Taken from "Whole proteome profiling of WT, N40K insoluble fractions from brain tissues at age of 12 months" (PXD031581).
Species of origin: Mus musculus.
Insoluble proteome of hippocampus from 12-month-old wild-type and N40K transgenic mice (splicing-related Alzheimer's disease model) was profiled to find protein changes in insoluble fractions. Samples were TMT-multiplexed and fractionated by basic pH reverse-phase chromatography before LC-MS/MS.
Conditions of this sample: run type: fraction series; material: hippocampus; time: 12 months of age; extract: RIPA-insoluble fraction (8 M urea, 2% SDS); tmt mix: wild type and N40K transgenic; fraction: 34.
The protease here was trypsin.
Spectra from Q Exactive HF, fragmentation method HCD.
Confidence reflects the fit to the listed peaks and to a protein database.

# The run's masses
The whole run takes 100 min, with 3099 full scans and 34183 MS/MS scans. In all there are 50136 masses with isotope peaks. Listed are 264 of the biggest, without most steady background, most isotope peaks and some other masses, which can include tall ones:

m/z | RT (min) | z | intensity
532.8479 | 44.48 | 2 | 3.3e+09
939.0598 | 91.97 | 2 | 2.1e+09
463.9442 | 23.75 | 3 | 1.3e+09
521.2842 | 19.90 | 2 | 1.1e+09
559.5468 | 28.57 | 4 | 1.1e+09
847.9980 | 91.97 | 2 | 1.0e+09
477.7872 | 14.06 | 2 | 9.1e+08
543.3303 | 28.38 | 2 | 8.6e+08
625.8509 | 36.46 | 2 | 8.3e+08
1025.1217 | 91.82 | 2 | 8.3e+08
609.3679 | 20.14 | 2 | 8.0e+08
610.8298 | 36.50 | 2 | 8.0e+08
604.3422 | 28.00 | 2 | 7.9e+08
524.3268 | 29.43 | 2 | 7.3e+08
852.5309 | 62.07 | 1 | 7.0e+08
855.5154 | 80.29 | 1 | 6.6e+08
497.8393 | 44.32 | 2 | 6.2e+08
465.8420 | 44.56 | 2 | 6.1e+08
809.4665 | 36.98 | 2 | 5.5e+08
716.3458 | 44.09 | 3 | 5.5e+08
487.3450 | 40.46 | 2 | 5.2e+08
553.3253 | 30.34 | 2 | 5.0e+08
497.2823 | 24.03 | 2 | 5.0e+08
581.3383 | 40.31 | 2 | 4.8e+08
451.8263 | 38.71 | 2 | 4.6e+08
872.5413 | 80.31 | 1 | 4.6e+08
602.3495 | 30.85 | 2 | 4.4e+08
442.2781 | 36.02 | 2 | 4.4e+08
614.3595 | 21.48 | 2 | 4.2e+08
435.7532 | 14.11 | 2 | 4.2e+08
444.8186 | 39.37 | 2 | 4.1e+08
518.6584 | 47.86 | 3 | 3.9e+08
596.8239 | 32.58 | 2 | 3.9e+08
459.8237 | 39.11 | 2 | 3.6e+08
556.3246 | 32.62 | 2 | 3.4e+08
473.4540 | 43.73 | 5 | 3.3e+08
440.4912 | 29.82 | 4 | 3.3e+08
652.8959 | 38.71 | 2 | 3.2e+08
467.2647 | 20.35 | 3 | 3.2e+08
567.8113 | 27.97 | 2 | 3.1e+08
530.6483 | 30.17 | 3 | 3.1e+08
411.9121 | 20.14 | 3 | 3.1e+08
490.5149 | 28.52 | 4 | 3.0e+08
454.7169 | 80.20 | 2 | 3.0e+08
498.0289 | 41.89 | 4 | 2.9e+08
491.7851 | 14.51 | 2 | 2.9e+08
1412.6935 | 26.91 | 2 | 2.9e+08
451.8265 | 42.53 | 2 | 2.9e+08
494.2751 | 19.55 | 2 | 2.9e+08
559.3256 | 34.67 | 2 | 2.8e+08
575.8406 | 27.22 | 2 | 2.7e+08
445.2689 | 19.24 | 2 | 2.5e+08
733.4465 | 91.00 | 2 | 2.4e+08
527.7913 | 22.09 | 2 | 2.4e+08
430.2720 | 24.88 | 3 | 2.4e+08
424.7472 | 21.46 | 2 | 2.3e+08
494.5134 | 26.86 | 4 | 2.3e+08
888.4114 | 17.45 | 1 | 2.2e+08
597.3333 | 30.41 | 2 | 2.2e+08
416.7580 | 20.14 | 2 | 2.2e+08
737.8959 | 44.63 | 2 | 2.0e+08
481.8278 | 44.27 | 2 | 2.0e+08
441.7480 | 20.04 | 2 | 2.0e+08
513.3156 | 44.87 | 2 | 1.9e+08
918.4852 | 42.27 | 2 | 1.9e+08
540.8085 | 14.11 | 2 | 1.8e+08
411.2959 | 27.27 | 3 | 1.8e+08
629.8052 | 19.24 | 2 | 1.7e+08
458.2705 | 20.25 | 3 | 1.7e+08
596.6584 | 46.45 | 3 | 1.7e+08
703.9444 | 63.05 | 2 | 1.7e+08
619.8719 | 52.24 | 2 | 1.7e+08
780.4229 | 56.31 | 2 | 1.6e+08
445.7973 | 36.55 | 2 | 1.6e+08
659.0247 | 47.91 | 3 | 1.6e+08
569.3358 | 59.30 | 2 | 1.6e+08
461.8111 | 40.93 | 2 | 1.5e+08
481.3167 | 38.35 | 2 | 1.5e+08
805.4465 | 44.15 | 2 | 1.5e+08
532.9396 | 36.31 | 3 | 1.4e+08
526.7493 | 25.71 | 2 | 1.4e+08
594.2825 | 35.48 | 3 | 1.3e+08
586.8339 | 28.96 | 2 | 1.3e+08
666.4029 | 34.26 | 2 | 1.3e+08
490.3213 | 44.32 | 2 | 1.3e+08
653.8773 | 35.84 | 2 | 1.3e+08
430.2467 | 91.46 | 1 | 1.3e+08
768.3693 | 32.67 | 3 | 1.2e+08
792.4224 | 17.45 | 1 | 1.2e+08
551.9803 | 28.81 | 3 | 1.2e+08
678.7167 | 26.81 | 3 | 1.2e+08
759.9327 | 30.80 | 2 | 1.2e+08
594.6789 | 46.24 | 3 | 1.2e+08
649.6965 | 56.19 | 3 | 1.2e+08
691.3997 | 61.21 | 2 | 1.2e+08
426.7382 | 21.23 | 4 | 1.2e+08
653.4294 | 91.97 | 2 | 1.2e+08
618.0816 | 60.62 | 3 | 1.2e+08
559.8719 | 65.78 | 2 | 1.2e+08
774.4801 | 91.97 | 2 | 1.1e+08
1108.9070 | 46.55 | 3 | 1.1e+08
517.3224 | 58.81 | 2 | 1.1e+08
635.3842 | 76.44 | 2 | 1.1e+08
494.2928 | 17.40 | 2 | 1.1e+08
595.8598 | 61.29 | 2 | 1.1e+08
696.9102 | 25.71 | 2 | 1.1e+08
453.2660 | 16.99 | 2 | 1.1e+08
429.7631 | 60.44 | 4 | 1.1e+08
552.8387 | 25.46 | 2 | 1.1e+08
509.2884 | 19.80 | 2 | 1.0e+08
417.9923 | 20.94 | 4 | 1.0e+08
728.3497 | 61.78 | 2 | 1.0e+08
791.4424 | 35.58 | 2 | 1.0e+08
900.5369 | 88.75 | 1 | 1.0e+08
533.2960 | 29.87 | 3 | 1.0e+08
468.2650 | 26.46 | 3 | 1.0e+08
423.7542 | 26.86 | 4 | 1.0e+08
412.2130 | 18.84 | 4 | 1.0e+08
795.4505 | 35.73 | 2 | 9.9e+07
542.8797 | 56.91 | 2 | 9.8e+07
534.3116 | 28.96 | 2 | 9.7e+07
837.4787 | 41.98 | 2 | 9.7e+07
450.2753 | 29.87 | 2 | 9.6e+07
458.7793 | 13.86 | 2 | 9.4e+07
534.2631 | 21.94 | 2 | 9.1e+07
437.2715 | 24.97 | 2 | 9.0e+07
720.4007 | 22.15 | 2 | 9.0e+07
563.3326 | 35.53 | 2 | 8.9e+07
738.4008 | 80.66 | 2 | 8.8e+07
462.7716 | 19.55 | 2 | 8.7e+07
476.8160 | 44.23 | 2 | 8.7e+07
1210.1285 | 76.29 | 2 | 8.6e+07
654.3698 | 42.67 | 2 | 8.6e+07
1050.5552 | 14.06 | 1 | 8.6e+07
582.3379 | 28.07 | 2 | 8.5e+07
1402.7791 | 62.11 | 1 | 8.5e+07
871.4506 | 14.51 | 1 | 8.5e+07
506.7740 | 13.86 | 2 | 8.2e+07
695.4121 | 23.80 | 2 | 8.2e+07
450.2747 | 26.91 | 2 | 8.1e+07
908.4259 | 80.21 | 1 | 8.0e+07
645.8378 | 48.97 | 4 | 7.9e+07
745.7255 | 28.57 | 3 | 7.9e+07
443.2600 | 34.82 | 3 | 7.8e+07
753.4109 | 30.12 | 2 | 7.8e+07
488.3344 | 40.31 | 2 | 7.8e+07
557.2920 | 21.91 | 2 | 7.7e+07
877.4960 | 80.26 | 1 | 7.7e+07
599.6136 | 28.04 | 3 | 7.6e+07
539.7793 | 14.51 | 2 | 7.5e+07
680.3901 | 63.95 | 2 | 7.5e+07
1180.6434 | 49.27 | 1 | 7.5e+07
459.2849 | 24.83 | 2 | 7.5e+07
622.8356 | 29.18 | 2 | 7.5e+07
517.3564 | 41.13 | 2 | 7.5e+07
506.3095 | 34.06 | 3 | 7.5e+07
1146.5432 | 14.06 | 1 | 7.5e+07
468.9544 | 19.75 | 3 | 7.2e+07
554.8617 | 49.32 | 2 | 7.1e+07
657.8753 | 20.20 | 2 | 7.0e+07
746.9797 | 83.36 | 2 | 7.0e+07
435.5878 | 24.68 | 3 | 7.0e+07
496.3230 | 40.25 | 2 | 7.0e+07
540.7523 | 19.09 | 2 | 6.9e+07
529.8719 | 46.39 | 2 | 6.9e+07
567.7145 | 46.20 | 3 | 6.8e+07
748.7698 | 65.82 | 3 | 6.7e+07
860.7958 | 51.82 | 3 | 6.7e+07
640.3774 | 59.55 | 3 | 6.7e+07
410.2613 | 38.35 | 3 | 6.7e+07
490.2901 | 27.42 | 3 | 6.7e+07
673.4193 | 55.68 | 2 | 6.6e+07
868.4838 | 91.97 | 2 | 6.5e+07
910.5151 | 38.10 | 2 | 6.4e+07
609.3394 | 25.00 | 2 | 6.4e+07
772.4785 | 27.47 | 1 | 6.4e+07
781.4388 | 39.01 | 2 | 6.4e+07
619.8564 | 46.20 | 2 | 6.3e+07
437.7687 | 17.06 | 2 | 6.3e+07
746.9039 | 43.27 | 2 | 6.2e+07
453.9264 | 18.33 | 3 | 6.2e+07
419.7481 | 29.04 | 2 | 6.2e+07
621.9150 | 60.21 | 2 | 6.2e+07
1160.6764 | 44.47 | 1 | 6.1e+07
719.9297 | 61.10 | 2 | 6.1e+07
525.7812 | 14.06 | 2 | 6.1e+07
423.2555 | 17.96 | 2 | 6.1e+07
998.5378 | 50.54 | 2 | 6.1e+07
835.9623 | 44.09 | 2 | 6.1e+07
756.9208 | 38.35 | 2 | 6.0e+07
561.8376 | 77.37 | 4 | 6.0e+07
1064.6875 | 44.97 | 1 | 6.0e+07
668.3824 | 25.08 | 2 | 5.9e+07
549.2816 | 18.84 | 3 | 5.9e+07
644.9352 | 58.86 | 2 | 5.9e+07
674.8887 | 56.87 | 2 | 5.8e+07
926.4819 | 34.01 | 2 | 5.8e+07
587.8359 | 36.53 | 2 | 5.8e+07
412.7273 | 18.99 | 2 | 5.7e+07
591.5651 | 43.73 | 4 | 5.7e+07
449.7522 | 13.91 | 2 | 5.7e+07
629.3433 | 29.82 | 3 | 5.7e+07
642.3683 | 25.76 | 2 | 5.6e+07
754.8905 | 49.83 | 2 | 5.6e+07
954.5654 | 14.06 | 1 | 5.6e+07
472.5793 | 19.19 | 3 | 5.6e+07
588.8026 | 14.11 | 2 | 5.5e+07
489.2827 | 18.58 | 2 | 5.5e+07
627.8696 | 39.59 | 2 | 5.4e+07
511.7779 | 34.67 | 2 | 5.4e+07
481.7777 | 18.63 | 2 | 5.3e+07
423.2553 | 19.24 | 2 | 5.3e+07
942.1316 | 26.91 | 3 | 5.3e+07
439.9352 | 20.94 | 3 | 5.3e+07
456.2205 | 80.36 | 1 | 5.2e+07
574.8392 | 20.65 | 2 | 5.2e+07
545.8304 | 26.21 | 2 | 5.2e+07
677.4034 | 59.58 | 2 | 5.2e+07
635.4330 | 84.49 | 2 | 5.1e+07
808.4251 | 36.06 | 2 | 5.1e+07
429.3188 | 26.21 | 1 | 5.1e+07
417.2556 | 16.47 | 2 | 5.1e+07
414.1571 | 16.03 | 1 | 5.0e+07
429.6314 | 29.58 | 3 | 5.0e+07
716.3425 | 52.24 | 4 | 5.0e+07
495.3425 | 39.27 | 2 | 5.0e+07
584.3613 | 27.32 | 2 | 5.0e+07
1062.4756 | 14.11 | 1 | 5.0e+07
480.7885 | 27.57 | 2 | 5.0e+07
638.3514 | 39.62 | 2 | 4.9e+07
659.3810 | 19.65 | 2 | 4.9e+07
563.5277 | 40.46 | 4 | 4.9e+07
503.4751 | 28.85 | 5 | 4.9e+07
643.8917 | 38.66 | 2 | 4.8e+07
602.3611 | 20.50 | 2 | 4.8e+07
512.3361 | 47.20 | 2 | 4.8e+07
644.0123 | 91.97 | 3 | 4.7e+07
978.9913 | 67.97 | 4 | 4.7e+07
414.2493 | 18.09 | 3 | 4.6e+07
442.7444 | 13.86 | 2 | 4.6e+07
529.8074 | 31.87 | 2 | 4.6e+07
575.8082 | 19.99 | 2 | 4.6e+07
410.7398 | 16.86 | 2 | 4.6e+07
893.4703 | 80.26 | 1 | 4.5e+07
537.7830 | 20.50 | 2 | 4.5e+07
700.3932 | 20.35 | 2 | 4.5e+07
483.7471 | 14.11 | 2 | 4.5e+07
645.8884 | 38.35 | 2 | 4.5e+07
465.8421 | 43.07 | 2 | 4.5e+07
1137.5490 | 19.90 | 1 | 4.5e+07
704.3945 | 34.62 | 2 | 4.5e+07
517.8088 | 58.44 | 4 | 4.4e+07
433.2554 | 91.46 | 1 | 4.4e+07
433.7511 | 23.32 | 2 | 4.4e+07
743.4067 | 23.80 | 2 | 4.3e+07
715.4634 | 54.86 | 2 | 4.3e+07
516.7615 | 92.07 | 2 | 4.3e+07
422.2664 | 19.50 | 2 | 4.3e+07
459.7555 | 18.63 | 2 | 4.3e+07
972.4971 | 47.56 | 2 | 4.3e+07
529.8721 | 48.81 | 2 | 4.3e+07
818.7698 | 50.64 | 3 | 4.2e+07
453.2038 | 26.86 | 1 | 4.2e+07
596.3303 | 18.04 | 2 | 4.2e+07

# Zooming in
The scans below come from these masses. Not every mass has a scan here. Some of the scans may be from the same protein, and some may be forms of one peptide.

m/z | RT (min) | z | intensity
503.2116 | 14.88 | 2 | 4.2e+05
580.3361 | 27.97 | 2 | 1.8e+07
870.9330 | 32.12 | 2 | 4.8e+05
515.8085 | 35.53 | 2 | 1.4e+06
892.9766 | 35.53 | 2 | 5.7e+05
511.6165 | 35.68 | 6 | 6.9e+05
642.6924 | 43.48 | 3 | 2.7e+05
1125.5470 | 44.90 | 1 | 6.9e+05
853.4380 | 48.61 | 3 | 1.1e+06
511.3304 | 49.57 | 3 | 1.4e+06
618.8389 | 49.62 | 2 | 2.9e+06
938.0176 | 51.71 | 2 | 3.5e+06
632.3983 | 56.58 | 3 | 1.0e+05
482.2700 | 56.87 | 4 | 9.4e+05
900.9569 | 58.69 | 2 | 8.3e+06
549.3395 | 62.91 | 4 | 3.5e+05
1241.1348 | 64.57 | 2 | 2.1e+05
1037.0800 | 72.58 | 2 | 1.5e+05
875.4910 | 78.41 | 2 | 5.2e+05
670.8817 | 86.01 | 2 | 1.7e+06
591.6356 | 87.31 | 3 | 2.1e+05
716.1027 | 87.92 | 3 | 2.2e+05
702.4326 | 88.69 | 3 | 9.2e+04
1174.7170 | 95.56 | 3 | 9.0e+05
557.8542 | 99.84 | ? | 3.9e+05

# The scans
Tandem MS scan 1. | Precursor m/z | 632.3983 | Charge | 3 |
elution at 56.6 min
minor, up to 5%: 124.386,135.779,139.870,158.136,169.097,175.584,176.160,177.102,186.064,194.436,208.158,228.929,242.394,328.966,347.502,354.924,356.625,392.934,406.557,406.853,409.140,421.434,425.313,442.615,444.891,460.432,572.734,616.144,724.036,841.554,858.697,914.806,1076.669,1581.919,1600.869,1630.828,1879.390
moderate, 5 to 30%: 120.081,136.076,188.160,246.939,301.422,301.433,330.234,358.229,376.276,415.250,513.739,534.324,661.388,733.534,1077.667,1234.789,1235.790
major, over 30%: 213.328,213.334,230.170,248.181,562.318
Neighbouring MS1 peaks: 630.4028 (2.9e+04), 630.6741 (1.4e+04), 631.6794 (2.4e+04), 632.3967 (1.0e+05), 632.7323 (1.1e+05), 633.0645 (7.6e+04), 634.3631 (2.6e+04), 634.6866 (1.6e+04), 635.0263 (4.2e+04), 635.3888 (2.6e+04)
Suggested sequence: (+229.16)-QGFVPAAYVK(+229.16)K(+229.16)
How sure: confident
Assignments:
376.28 → y1 +K(+229.16)
733.53 → y2 +K(+229.16)
1234.79 → y7
358.23 → b1 +(+229.16)-Q
415.25 → b2 +G
562.32 → b3 +F
661.39 → b4 +V
330.23 → a1
534.32 → a3
120.08 → Imm-F
136.08 → Imm-Y
230.17 → intact tag

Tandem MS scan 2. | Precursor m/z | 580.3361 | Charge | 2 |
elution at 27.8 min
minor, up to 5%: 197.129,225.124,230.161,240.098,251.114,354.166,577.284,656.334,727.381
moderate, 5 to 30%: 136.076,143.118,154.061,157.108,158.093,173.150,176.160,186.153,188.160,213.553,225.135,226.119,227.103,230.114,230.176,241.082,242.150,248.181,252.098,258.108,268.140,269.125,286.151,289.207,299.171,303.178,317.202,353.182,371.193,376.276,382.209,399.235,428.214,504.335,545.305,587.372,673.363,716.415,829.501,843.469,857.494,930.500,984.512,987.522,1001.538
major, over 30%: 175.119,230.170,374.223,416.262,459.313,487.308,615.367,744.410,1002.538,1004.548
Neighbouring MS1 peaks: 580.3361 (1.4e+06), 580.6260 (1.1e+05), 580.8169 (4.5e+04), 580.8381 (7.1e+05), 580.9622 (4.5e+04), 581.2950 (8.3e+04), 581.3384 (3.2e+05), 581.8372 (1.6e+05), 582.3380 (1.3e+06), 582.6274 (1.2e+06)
Suggested sequence: (+229.16)-SGIQELQR
How sure: confident
Assignments:
175.12 → y1 +R
303.18 → y2 +Q
416.26 → y3 +L
545.31 → y4 +E
673.36 → y5 +Q
843.47 → y7 +GI
317.20 → b1 +(+229.16)-S
374.22 → b2 +G
487.31 → b3 +I
615.37 → b4 +Q
744.41 → b5 +E
857.49 → b6 +L
157.11 → y1-H2O
158.09 → y1-NH3
286.15 → y2-NH3
399.24 → y3-NH3
656.33 → y5-NH3
727.38 → b5-NH3
289.21 → a1
459.31 → a3
587.37 → a4
716.42 → a5
829.50 → a6
230.11 → internal QE-CO
240.10 → internal QE-H2O
242.15 → internal IQ
258.11 → internal QE
299.17 → internal GIQ
353.18 → internal IQE-H2O
371.19 → internal IQE
428.21 → internal GIQE
230.17 → intact tag

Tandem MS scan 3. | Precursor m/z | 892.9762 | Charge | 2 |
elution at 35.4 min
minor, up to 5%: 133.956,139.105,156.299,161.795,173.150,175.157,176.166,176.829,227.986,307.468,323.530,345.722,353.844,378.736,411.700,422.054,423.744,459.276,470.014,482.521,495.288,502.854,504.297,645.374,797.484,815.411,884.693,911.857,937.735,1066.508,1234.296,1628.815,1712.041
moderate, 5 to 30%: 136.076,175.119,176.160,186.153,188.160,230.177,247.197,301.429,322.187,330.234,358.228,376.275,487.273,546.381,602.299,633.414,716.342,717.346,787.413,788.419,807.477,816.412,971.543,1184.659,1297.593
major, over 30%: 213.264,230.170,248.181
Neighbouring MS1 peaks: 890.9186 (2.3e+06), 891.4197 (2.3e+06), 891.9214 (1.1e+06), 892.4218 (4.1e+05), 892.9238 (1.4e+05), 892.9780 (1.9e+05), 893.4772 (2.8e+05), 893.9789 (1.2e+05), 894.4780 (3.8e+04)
Suggested sequence: (+229.16)-QEDGGVYSSSGLK(+229.16)
How sure: confident
Assignments:
376.28 → y1 +K(+229.16)
546.38 → y3 +GL
633.41 → y4 +S
807.48 → y6 +SS
358.23 → b1 +(+229.16)-Q
487.27 → b2 +E
602.30 → b3 +D
716.34 → b5 +GG
815.41 → b6 +V
330.23 → a1
459.28 → a2
787.41 → a6
136.08 → Imm-Y
230.17 → intact tag

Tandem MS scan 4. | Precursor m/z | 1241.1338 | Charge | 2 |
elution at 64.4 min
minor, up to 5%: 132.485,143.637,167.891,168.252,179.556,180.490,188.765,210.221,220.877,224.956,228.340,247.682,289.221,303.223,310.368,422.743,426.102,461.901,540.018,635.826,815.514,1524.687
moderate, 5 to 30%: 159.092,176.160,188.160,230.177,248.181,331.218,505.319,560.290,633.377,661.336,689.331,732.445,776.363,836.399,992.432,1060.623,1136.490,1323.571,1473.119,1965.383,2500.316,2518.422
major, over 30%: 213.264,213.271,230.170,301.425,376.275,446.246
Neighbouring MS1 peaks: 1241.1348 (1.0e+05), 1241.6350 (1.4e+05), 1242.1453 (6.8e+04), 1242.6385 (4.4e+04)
Suggested sequence: (+229.16)-TDNESSEGSWVTLNVQEK(+229.16)
How sure: confident
Assignments:
376.28 → y1 +K(+229.16)
505.32 → y2 +E
633.38 → y3 +Q
732.45 → y4 +V
1060.62 → y7 +TLN
331.22 → b1 +(+229.16)-T
446.25 → b2 +D
560.29 → b3 +N
689.33 → b4 +E
776.36 → b5 +S
992.43 → b7 +SE
1136.49 → b9 +GS
303.22 → a1
661.34 → a4
159.09 → Imm-W
230.17 → intact tag

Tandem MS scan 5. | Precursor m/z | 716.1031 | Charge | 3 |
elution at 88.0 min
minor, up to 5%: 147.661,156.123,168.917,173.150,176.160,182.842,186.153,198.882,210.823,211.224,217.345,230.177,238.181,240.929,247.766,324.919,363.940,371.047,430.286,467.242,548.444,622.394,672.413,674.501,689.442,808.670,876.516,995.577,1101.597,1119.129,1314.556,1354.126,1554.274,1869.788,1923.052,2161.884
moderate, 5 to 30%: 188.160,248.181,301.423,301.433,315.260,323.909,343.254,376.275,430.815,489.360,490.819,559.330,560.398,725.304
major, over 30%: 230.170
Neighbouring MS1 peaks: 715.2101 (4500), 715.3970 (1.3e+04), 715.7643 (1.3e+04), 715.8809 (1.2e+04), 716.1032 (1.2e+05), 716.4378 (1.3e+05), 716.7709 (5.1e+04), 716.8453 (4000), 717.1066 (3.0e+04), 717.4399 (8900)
Suggested sequence: (+229.16)-LSELNQK(+229.16)WEALK(+229.16)
How sure: confident
Assignments:
376.28 → y1 +K(+229.16)
489.36 → y2 +L
560.40 → y3 +A
689.44 → y4 +E
343.25 → b1 +(+229.16)-L
430.29 → b2 +S
559.33 → b3 +E
672.41 → b4 +L
315.26 → a1
230.17 → intact tag

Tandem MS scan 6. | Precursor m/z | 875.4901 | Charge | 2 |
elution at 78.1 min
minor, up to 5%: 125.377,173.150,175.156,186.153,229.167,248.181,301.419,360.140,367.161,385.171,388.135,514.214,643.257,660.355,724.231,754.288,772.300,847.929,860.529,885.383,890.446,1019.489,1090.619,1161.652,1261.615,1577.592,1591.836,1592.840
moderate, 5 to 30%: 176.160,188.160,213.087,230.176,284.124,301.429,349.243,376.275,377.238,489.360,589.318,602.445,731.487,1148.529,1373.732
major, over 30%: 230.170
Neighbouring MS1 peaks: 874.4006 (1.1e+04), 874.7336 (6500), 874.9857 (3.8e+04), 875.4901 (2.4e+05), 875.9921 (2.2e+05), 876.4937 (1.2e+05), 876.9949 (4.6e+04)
Suggested sequence: (+229.16)-FPDATEEELLK(+229.16)
How sure: confident
Assignments:
376.28 → y1 +K(+229.16)
489.36 → y2 +L
602.45 → y3 +L
731.49 → y4 +E
860.53 → y5 +E
1090.62 → y7 +TE
1161.65 → y8 +A
1373.73 → y10 +PD
377.24 → b1 +(+229.16)-F
589.32 → b3 +PD
660.36 → b4 +A
890.45 → b6 +TE
1019.49 → b7 +E
1148.53 → b8 +E
1261.62 → b9 +L
349.24 → a1
213.09 → internal PD
284.12 → internal PDA
360.14 → internal TEE
385.17 → internal PDAT
388.14 → internal EEE
514.21 → internal PDATE
643.26 → internal PDATEE
230.17 → intact tag

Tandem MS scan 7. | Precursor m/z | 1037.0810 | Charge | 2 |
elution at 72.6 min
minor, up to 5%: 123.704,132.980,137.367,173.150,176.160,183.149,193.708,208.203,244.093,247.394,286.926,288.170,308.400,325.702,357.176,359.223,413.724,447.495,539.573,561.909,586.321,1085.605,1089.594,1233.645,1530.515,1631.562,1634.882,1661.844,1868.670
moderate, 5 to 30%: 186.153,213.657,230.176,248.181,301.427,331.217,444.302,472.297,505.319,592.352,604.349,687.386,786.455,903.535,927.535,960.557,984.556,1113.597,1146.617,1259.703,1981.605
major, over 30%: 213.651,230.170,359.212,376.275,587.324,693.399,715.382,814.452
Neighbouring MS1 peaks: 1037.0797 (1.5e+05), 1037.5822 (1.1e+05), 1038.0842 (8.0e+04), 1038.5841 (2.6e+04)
Suggested sequence: (+229.16)-EIDQVLGEGPITSEK(+229.16)
How sure: confident
Assignments:
376.28 → y1 +K(+229.16)
505.32 → y2 +E
592.35 → y3 +S
693.40 → y4 +T
903.54 → y6 +PI
960.56 → y7 +G
1089.59 → y8 +E
1146.62 → y9 +G
1259.70 → y10 +L
359.21 → b1 +(+229.16)-E
472.30 → b2 +I
587.32 → b3 +D
715.38 → b4 +Q
814.45 → b5 +V
927.54 → b6 +L
984.56 → b7 +G
1113.60 → b8 +E
331.22 → a1
444.30 → a2
687.39 → a4
786.46 → a5
1085.61 → a8
244.09 → internal DQ
357.18 → internal IDQ
230.17 → intact tag

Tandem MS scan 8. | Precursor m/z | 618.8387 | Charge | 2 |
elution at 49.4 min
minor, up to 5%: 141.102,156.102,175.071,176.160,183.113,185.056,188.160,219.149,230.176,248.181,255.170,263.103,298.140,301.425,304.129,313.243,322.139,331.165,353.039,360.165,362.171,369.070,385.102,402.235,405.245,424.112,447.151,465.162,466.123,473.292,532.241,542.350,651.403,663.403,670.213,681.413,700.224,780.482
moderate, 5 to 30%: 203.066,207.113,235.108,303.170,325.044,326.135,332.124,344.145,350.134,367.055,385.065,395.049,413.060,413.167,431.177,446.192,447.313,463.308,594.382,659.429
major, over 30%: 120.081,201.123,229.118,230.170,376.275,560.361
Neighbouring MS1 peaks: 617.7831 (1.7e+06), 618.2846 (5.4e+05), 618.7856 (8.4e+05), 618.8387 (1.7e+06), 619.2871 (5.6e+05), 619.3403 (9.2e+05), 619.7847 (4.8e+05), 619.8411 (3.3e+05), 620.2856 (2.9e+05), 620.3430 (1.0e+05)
Suggested sequence: DIDSFVPSK(+229.16)
How sure: confident
Assignments:
376.28 → y1 +K(+229.16)
463.31 → y2 +S
560.36 → y3 +P
659.43 → y4 +V
229.12 → b2 +DI
344.15 → b3 +D
431.18 → b4 +S
542.35 → y3-H2O
326.14 → b3-H2O
413.17 → b4-H2O
201.12 → a2
175.07 → internal DS-CO
185.06 → internal DS-H2O
203.07 → internal DS
207.11 → internal SF-CO
235.11 → internal SF
332.12 → internal DSF-H2O
350.13 → internal DSF
120.08 → Imm-F
230.17 → intact tag

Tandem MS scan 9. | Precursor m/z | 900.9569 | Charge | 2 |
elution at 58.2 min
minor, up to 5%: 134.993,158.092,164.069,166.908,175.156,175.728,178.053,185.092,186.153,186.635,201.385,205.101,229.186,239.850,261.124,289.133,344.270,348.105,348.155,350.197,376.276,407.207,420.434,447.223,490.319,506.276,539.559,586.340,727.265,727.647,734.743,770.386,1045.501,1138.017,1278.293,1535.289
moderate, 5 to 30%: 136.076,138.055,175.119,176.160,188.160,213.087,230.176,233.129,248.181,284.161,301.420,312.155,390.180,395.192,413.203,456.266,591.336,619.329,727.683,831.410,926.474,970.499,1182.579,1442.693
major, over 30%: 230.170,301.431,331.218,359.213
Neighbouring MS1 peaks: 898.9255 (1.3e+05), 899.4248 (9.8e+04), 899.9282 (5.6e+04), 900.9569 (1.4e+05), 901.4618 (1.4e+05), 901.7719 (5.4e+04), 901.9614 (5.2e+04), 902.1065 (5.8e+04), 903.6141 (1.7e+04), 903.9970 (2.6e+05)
Suggested sequence: (+229.16)-EPYPDVTYTVTMR
How sure: confident
Assignments:
175.12 → y1 +R
407.21 → y3 +TM
506.28 → y4 +V
770.39 → y6 +YT
970.50 → y8 +VT
1182.58 → y10 +PD
1442.69 → y12 +PY
359.21 → b1 +(+229.16)-E
456.27 → b2 +P
619.33 → b3 +Y
831.41 → b5 +PD
158.09 → y1-NH3
289.13 → y2-NH3
390.18 → y3-NH3
331.22 → a1
591.34 → a3
312.16 → internal PDV
413.20 → internal PDVT
136.08 → Imm-Y
230.17 → intact tag

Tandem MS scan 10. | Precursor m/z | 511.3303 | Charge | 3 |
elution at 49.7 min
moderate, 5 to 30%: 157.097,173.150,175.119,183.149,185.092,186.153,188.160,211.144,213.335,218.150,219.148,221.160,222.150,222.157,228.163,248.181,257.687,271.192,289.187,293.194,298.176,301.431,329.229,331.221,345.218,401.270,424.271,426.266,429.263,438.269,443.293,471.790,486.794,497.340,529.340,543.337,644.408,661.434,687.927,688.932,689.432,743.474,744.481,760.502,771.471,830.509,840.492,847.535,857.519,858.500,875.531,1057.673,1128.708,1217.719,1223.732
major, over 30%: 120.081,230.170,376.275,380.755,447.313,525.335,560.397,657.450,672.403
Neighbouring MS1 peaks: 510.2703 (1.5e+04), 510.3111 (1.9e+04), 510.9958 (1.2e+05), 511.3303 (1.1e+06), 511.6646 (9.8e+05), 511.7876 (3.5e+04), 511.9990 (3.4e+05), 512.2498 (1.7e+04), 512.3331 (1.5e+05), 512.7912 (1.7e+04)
Suggested sequence: (+229.16)-GRVFVSPLAK(+229.16)
How sure: confident
Assignments:
376.28 → y1 +K(+229.16)
447.31 → y2 +A
560.40 → y3 +L
657.45 → y4 +P
329.23 → y4(2+)
744.48 → y5 +S
443.29 → b2 +(+229.16)-GR
222.15 → b2(2+)
689.43 → b4 +VF
345.22 → b4(2+)
875.53 → b6 +VS
438.27 → b6(2+)
486.79 → b7(2+) +P
543.34 → b8(2+) +L
426.27 → b2-NH3
525.34 → b3-NH3
672.40 → b4-NH3
771.47 → b5-NH3
857.52 → b6-H2O
858.50 → b6-NH3
429.26 → b6-H2O(2+)
661.43 → a4
847.54 → a6
157.10 → internal SP-CO
183.15 → internal PL-CO
185.09 → internal SP
211.14 → internal PL
298.18 → internal SPL
120.08 → Imm-F
230.17 → intact tag

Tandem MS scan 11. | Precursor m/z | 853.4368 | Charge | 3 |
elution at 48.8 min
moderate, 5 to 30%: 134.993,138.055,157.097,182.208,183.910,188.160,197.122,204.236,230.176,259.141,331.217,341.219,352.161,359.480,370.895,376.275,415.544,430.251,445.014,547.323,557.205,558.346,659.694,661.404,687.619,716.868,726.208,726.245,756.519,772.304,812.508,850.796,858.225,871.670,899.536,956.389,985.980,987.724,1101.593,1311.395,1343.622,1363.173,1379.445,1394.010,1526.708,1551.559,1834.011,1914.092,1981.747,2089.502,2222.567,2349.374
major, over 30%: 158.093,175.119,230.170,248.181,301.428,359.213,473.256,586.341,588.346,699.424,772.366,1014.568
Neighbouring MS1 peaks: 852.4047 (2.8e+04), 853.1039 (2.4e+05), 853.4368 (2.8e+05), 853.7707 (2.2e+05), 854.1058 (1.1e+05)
Suggested sequence: (+229.16)-ENLLLSDSPPC(+57.02)RENDAIQTR as its M+1 isotope
How sure: confident
Assignments:
175.12 → y1 +R
588.35 → y5
772.37 → y13(2+)
359.21 → b1 +(+229.16)-E
473.26 → b2 +N
586.34 → b3 +L
699.42 → b4 +L
812.51 → b5 +L
899.54 → b6 +S
1014.57 → b7 +D
1101.59 → b8 +S
158.09 → y1-NH3
259.14 → y2-NH3
1526.71 → y13-NH3
331.22 → a1
558.35 → a3
341.22 → internal NLL
772.30 → internal PC(+57.02)REND
230.17 → intact tag

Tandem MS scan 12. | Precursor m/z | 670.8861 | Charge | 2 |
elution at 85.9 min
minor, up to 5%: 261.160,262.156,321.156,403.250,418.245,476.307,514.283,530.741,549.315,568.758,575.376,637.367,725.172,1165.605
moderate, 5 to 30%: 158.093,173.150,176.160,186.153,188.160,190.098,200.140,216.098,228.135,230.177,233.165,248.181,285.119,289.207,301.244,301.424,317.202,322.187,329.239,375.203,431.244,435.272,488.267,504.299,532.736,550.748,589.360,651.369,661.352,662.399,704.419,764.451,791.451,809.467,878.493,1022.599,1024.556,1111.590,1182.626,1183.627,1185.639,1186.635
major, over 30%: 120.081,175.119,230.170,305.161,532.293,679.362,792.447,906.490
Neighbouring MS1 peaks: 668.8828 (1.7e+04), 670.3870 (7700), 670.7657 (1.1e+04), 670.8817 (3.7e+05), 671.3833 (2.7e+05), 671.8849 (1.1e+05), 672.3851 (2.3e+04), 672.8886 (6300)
Suggested sequence: (+229.16)-SNTFLNIFR
How sure: probable
Assignments:
175.12 → y1 +R
322.19 → y2 +F
435.27 → y3 +I
549.32 → y4 +N
662.40 → y5 +L
809.47 → y6 +F
1024.56 → y8 +NT
317.20 → b1 +(+229.16)-S
431.24 → b2 +N
532.29 → b3 +T
679.36 → b4 +F
792.45 → b5 +L
906.49 → b6 +N
158.09 → y1-NH3
305.16 → y2-NH3
418.25 → y3-NH3
514.28 → b3-H2O
661.35 → b4-H2O
289.21 → a1
403.25 → a2
504.30 → a3
651.37 → a4
764.45 → a5
878.49 → a6
200.14 → internal LN-CO
216.10 → internal NT
228.14 → internal LN
233.17 → internal FL-CO
261.16 → internal FL
375.20 → internal FLN
120.08 → Imm-F
230.17 → intact tag

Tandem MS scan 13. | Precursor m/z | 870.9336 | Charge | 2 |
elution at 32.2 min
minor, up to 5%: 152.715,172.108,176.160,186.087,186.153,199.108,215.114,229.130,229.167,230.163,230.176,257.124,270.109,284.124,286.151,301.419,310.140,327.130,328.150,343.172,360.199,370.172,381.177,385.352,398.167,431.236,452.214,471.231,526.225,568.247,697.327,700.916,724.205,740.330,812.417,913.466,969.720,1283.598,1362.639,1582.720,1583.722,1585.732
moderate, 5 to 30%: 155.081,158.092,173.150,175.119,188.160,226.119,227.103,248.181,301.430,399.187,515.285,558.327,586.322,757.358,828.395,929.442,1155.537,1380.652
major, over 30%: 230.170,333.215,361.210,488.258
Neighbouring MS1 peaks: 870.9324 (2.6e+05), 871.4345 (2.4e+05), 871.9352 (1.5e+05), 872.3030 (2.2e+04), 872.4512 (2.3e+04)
Suggested sequence: (+229.16)-MPGAPETAPGDGAGAGR
How sure: confident
Assignments:
175.12 → y1 +R
360.20 → y4 +GAG
431.24 → y5 +A
488.26 → y6 +G
757.36 → y9 +PGD
828.40 → y10 +A
929.44 → y11 +T
1155.54 → y13 +PE
1283.60 → y15 +GA
1380.65 → y16 +P
361.21 → b1 +(+229.16)-M
515.29 → b3 +PG
586.32 → b4 +A
812.42 → b6 +PE
913.47 → b7 +T
158.09 → y1-NH3
215.11 → y2-NH3
286.15 → y3-NH3
343.17 → y4-NH3
471.23 → y6-NH3
740.33 → y9-NH3
1362.64 → y16-H2O
333.22 → a1
558.33 → a4
155.08 → internal PG
186.09 → internal GAG
199.11 → internal PE-CO
226.12 → internal PGA
227.10 → internal PE
257.12 → internal GAGA
270.11 → internal PGD
310.14 → internal PET-H2O
327.13 → internal PGDG
328.15 → internal PET
398.17 → internal PGDGA
399.19 → internal APET
452.21 → internal PGAPE
230.17 → intact tag

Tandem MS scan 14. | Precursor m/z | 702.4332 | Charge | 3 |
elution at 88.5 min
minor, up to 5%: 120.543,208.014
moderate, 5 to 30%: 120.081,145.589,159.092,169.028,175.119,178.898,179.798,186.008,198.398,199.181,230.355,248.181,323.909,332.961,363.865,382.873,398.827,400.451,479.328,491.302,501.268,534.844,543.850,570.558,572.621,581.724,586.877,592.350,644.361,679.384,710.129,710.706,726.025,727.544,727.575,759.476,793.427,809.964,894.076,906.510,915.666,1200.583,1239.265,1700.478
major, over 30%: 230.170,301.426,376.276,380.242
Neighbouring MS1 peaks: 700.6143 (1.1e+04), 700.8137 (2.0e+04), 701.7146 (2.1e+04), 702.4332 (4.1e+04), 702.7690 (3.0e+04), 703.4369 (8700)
Suggested sequence: (+229.16)-K(+229.16)GDILTLLNSTN(+0.98)K(+229.16)
How sure: confident
Assignments:
376.28 → y1 +K(+229.16)
491.30 → y2 +N(+0.98)
592.35 → y3 +T
679.38 → y4 +S
793.43 → y5 +N
906.51 → y6 +L
759.48 → b3 +(+229.16)-K(+229.16)GD
380.24 → b3(2+)
543.85 → b6(2+) +ILT
534.84 → b6-H2O(2+)
230.17 → intact tag

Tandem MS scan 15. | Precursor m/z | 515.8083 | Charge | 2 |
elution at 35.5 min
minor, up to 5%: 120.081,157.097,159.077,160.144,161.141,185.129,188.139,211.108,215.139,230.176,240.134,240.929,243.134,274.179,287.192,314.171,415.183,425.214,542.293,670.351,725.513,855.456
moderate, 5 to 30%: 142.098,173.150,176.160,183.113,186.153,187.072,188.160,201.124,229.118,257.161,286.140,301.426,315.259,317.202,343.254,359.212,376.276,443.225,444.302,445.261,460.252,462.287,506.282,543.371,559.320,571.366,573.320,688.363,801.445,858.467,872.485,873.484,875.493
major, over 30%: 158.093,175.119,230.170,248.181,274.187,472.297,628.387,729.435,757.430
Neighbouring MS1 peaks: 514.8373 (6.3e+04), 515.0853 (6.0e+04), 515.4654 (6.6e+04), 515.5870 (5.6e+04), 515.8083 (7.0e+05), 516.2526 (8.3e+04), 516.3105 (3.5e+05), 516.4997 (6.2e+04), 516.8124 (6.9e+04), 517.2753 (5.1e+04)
Suggested sequence: (+229.16)-LEVGEVR
How sure: confident
Assignments:
175.12 → y1 +R
274.19 → y2 +V
460.25 → y4 +GE
559.32 → y5 +V
688.36 → y6 +E
343.25 → b1 +(+229.16)-L
472.30 → b2 +E
571.37 → b3 +V
628.39 → b4 +G
757.43 → b5 +E
158.09 → y1-NH3
257.16 → y2-NH3
443.23 → y4-NH3
542.29 → y5-NH3
670.35 → y6-H2O
315.26 → a1
444.30 → a2
543.37 → a3
729.44 → a5
157.10 → internal VG
159.08 → internal GE-CO
187.07 → internal GE
201.12 → internal EV-CO
211.11 → internal EV-H2O
229.12 → internal EV
286.14 → internal EVG
415.18 → internal EVGE
230.17 → intact tag

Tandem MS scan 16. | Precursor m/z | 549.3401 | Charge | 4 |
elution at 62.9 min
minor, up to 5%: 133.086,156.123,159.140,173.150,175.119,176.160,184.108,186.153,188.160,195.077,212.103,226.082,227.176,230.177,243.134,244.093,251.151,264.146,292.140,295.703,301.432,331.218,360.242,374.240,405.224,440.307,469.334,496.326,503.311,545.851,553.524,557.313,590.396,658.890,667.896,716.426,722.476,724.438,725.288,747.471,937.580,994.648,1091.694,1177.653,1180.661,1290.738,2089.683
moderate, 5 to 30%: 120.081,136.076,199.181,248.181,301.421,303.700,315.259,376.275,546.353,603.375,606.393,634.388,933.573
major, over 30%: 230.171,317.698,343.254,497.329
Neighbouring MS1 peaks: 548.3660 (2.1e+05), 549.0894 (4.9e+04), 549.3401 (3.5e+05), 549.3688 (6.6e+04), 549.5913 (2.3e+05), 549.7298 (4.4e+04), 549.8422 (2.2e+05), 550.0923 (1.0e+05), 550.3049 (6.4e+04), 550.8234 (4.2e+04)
Suggested sequence: (+229.16)-LPGHLLENPNFK(+229.16)K(+229.16)
How sure: confident
Assignments:
376.28 → y1 +K(+229.16)
994.65 → y4 +NFK(+229.16)
1091.69 → y5 +P
546.35 → y5(2+)
603.38 → y6(2+) +N
667.90 → y7(2+) +E
724.44 → y8(2+) +L
343.25 → b1 +(+229.16)-L
440.31 → b2 +P
497.33 → b3 +G
634.39 → b4 +H
317.70 → b4(2+)
747.47 → b5 +L
374.24 → b5(2+)
658.89 → y7-H2O(2+)
315.26 → a1
469.33 → a3
606.39 → a4
184.11 → internal NP-CO
199.18 → internal LL-CO
212.10 → internal NP
226.08 → internal EN-H2O
227.18 → internal LL
243.13 → internal LE
244.09 → internal EN
251.15 → internal HL
292.14 → internal PGH
405.22 → internal PGHL
716.43 → internal PNFK(+229.16)
120.08 → Imm-F
230.17 → intact tag

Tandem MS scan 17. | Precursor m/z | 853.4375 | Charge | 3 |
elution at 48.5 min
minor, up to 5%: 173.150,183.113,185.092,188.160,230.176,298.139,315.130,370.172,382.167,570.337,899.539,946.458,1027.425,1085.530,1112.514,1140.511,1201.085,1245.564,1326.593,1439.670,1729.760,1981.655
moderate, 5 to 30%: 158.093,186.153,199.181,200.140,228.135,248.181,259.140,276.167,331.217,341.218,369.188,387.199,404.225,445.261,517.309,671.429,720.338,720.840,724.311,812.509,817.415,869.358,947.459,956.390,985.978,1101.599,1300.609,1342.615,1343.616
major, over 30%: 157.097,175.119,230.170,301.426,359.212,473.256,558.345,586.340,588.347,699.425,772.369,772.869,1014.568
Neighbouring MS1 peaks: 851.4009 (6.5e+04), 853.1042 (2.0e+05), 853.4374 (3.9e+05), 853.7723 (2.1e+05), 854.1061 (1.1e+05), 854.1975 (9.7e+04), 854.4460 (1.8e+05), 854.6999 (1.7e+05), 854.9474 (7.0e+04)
Suggested sequence: (+229.16)-ENLLLSDSPPC(+57.02)RENDAIQTR as its M+1 isotope
How sure: confident
Assignments:
175.12 → y1 +R
276.17 → y2 +T
404.23 → y3 +Q
517.31 → y4 +I
588.35 → y5 +A
817.42 → y7 +ND
946.46 → y8 +E
772.37 → y13(2+)
359.21 → b1 +(+229.16)-E
473.26 → b2 +N
586.34 → b3 +L
699.43 → b4 +L
812.51 → b5 +L
899.54 → b6 +S
1014.57 → b7 +D
1101.60 → b8 +S
158.09 → y1-NH3
259.14 → y2-NH3
387.20 → y3-NH3
570.34 → y5-H2O
1085.53 → y9-NH3
1245.56 → y10-NH3
1342.62 → y11-NH3
1439.67 → y12-NH3
720.34 → y12-NH3(2+)
331.22 → a1
445.26 → a2
558.35 → a3
671.43 → a4
157.10 → internal SP-CO
185.09 → internal SP
200.14 → internal NL-CO
228.14 → internal NL
341.22 → internal NLL
230.17 → intact tag
720.84 → y12-NH3(2+) iso1
772.87 → y13(2+) iso1
947.46 → y8 iso1
1343.62 → y11-NH3 iso1

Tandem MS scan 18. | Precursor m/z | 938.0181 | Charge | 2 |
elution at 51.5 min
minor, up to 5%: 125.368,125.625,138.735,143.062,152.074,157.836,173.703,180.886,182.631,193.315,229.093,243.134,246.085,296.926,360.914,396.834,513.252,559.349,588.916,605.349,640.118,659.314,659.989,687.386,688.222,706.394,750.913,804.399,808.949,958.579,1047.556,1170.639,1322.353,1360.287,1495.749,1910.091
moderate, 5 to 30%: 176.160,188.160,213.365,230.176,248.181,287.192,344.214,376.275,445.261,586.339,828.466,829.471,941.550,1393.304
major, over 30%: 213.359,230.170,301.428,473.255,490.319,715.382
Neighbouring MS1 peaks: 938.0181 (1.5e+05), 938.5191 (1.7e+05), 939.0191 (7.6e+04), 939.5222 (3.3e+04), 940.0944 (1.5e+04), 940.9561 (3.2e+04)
Suggested sequence: (+229.16)-GGEIEILNNTDNK(+229.16)
How sure: confident
Assignments:
376.28 → y1 +K(+229.16)
490.32 → y2 +N
605.35 → y3 +D
706.39 → y4 +T
1047.56 → y7 +LNN
287.19 → b1 +(+229.16)-G
344.21 → b2 +G
473.26 → b3 +E
586.34 → b4 +I
715.38 → b5 +E
828.47 → b6 +I
941.55 → b7 +L
445.26 → a3
687.39 → a5
230.17 → intact tag

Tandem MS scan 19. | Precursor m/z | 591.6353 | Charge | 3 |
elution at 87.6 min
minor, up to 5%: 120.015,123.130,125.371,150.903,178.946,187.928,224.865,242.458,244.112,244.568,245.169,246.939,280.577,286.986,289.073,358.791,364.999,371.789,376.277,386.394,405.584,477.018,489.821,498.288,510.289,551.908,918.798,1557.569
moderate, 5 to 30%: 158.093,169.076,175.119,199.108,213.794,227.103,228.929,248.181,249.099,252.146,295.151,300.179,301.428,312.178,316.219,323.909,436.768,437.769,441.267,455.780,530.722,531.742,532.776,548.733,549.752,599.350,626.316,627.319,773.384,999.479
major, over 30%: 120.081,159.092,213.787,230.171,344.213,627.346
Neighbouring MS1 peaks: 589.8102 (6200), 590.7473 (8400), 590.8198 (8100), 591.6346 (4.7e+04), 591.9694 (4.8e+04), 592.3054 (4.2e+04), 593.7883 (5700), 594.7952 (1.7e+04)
Suggested sequence: (+229.16)-NPWFPEFWQHR
How sure: confident
Assignments:
175.12 → y1 +R
312.18 → y2 +H
626.32 → y4 +WQ
773.38 → y5 +F
999.48 → y7 +PE
344.21 → b1 +(+229.16)-N
441.27 → b2 +P
627.35 → b3 +W
158.09 → y1-NH3
295.15 → y2-NH3
316.22 → a1
599.35 → a3
199.11 → internal PE-CO
227.10 → internal PE
120.08 → Imm-F
159.09 → Imm-W
230.17 → intact tag

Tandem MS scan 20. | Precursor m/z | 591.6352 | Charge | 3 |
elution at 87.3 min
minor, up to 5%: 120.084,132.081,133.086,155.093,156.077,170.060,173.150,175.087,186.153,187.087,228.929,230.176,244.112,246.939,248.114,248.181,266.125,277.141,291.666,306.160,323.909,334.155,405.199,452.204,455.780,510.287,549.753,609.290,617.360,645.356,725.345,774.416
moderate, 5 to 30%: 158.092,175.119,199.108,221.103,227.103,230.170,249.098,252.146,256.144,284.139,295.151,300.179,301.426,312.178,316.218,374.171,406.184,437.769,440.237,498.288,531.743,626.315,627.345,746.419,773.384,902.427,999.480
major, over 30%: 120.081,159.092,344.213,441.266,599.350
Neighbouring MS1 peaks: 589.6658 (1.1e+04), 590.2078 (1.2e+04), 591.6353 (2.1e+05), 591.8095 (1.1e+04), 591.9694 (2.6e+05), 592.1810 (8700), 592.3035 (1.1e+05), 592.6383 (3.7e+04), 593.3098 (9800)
Same precursor as scan 19 and at about the same time. Shared peaks include scan 19's b1, b2, b3, y1, y2, y4, y5 and y7.
Suggested sequence: (+229.16)-NPWFPEFWQHR
How sure: confident
Assignments:
175.12 → y1 +R
312.18 → y2 +H
440.24 → y3 +Q
626.32 → y4 +W
773.38 → y5 +F
902.43 → y6 +E
999.48 → y7 +P
344.21 → b1 +(+229.16)-N
441.27 → b2 +P
627.35 → b3 +W
774.42 → b4 +F
158.09 → y1-NH3
295.15 → y2-NH3
609.29 → y4-NH3
316.22 → a1
599.35 → a3
746.42 → a4
199.11 → internal PE-CO
227.10 → internal PE
256.14 → internal PW-CO
266.13 → internal QH
284.14 → internal PW
306.16 → internal WF-CO
334.16 → internal WF
374.17 → internal FPE
452.20 → internal WQH
120.08 → Imm-F
159.09 → Imm-W
230.17 → intact tag

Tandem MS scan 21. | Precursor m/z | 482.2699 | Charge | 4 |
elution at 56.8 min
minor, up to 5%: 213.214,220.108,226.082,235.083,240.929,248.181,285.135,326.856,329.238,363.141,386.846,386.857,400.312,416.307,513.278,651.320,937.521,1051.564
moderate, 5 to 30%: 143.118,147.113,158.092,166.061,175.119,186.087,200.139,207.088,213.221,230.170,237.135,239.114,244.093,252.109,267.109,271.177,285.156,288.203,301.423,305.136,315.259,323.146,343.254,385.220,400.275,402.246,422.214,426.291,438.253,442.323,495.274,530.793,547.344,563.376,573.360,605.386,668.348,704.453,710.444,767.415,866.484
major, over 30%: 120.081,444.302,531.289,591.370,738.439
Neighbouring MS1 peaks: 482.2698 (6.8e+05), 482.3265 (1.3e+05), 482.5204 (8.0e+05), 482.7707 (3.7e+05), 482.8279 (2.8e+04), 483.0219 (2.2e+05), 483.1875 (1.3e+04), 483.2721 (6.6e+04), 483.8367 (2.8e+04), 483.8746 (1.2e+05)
Suggested sequence: (+229.16)-ITFFHNAVVHENLR
How sure: confident
Assignments:
175.12 → y1 +R
288.20 → y2 +L
402.25 → y3 +N
531.29 → y4 +E
668.35 → y5 +H
767.42 → y6 +V
866.48 → y7 +V
937.52 → y8 +A
1051.56 → y9 +N
343.25 → b1 +(+229.16)-I
444.30 → b2 +T
591.37 → b3 +F
738.44 → b4 +F
438.25 → b5(2+) +H
495.27 → b6(2+) +N
530.79 → b7(2+) +A
158.09 → y1-NH3
271.18 → y2-NH3
385.22 → y3-NH3
513.28 → y4-H2O
651.32 → y5-NH3
426.29 → b2-H2O
573.36 → b3-H2O
315.26 → a1
416.31 → a2
563.38 → a3
710.44 → a4
186.09 → internal NA
226.08 → internal EN-H2O
237.14 → internal VH
239.11 → internal HE-CO
244.09 → internal EN
252.11 → internal HN
267.11 → internal HE
285.14 → internal FH
285.16 → internal NAV
323.15 → internal HNA
422.21 → internal HNAV
120.08 → Imm-F
230.17 → intact tag

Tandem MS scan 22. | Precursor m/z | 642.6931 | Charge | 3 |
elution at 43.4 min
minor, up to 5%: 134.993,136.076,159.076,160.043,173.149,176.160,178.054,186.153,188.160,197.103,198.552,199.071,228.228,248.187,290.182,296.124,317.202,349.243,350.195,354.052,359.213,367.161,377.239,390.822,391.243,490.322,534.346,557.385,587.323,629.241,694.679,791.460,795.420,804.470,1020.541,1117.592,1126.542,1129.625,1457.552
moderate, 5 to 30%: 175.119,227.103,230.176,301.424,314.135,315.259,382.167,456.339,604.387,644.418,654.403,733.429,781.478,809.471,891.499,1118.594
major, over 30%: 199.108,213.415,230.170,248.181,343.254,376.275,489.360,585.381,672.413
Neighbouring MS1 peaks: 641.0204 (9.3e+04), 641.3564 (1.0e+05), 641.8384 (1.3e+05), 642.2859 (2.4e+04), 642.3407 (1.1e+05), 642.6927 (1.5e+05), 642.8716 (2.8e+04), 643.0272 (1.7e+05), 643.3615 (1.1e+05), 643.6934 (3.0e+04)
Suggested sequence: (+229.16)-LIQ(+0.98)SHPESAEDLK(+229.16)
How sure: confident
Assignments:
376.28 → y1 +K(+229.16)
489.36 → y2 +L
604.39 → y3 +D
733.43 → y4 +E
804.47 → y5 +A
891.50 → y6 +S
1020.54 → y7 +E
1117.59 → y8 +P
343.25 → b1 +(+229.16)-L
456.34 → b2 +I
585.38 → b3 +Q(+0.98)
672.41 → b4 +S
809.47 → b5 +H
654.40 → b4-H2O
791.46 → b5-H2O
315.26 → a1
557.39 → a3
644.42 → a4
781.48 → a5
159.08 → internal SA
199.11 → internal PE-CO
227.10 → internal PE
296.12 → internal PES-H2O
314.14 → internal PES
629.24 → internal PESAED
230.17 → intact tag
1118.59 → y8 iso1

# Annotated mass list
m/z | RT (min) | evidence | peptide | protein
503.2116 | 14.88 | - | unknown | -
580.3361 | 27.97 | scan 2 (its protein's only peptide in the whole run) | (+229.16)-SGIQELQR | Mlf1 (rests on one peptide)
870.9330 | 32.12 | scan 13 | (+229.16)-MPGAPETAPGDGAGAGR | a variant or close relative of Rock2
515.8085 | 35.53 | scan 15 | (+229.16)-LEVGEVR | Gapvd1
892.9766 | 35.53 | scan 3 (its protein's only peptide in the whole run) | (+229.16)-QEDGGVYSSSGLK(+229.16) | Fer (rests on one peptide)
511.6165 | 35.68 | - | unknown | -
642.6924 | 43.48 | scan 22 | (+229.16)-LIQ(+0.98)SHPESAEDLK(+229.16) | Sptan1
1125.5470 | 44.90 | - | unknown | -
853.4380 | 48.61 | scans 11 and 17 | (+229.16)-ENLLLSDSPPC(+57.02)RENDAIQTR as its M+1 isotope | Rock2
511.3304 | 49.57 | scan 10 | (+229.16)-GRVFVSPLAK(+229.16) | Dlat
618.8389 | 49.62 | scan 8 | DIDSFVPSK(+229.16) | Dlat
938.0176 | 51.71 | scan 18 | (+229.16)-GGEIEILNNTDNK(+229.16) | Iqgap2
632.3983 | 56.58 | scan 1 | (+229.16)-QGFVPAAYVK(+229.16)K(+229.16) | Sptan1
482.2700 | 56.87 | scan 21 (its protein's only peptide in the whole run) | (+229.16)-ITFFHNAVVHENLR | Dnajc16 (rests on one peptide)
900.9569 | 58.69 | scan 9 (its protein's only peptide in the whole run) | (+229.16)-EPYPDVTYTVTMR | Chrna7 (rests on one peptide)
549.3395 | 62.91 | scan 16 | (+229.16)-LPGHLLENPNFK(+229.16)K(+229.16) | Grm1 (or a close relative)
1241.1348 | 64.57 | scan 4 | (+229.16)-TDNESSEGSWVTLNVQEK(+229.16) | Iqgap2
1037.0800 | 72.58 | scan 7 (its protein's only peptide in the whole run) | (+229.16)-EIDQVLGEGPITSEK(+229.16) | Cyp20a1 (rests on one peptide)
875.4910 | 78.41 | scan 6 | (+229.16)-FPDATEEELLK(+229.16) | Iqgap2
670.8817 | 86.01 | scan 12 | (+229.16)-SNTFLNIFR | Grm1 (or a close relative)
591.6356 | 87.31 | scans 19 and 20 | (+229.16)-NPWFPEFWQHR | Grm1 (or a close relative)
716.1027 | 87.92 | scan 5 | (+229.16)-LSELNQK(+229.16)WEALK(+229.16) | Sptan1
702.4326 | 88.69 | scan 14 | (+229.16)-K(+229.16)GDILTLLNSTN(+0.98)K(+229.16) | Sptan1
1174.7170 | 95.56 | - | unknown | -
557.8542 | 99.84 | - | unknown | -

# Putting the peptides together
- Scans 1, 5, 14 and 22: 4 peptides of Spectrin alpha chain, non-erythrocytic 1 (Sptan1, P16546). These scans cover residues 865-876, 990-1002, 1013-1023 and 1299-1311 of its 2472 residues.
- Scans 4, 6 and 18: 3 peptides of Ras GTPase-activating-like protein IQGAP2 (Iqgap2, Q3UQ44). These scans cover residues 591-608, 857-869 and 1088-1098 of its 1575 residues.
- Scans 8 and 10: 2 peptides of Dihydrolipoyllysine-residue acetyltransferase component of pyruvate dehydrogenase complex, mitochondrial (Dlat, Q8BMF4). These scans cover residues 348-357 and 383-391 of its 642 residues.
- Scans 11, 13 and 17: 2 peptides of Rho-associated protein kinase 2 (Rock2, P70336) or of its close relatives.
- Scans 12, 16, 19 and 20: 3 peptides of Isoform 2 of Metabotropic glutamate receptor 1 (Grm1, P97772-2). These scans cover residues 365-375, 380-392 and 869-877 of its 906 residues. Each could also come from a close relative.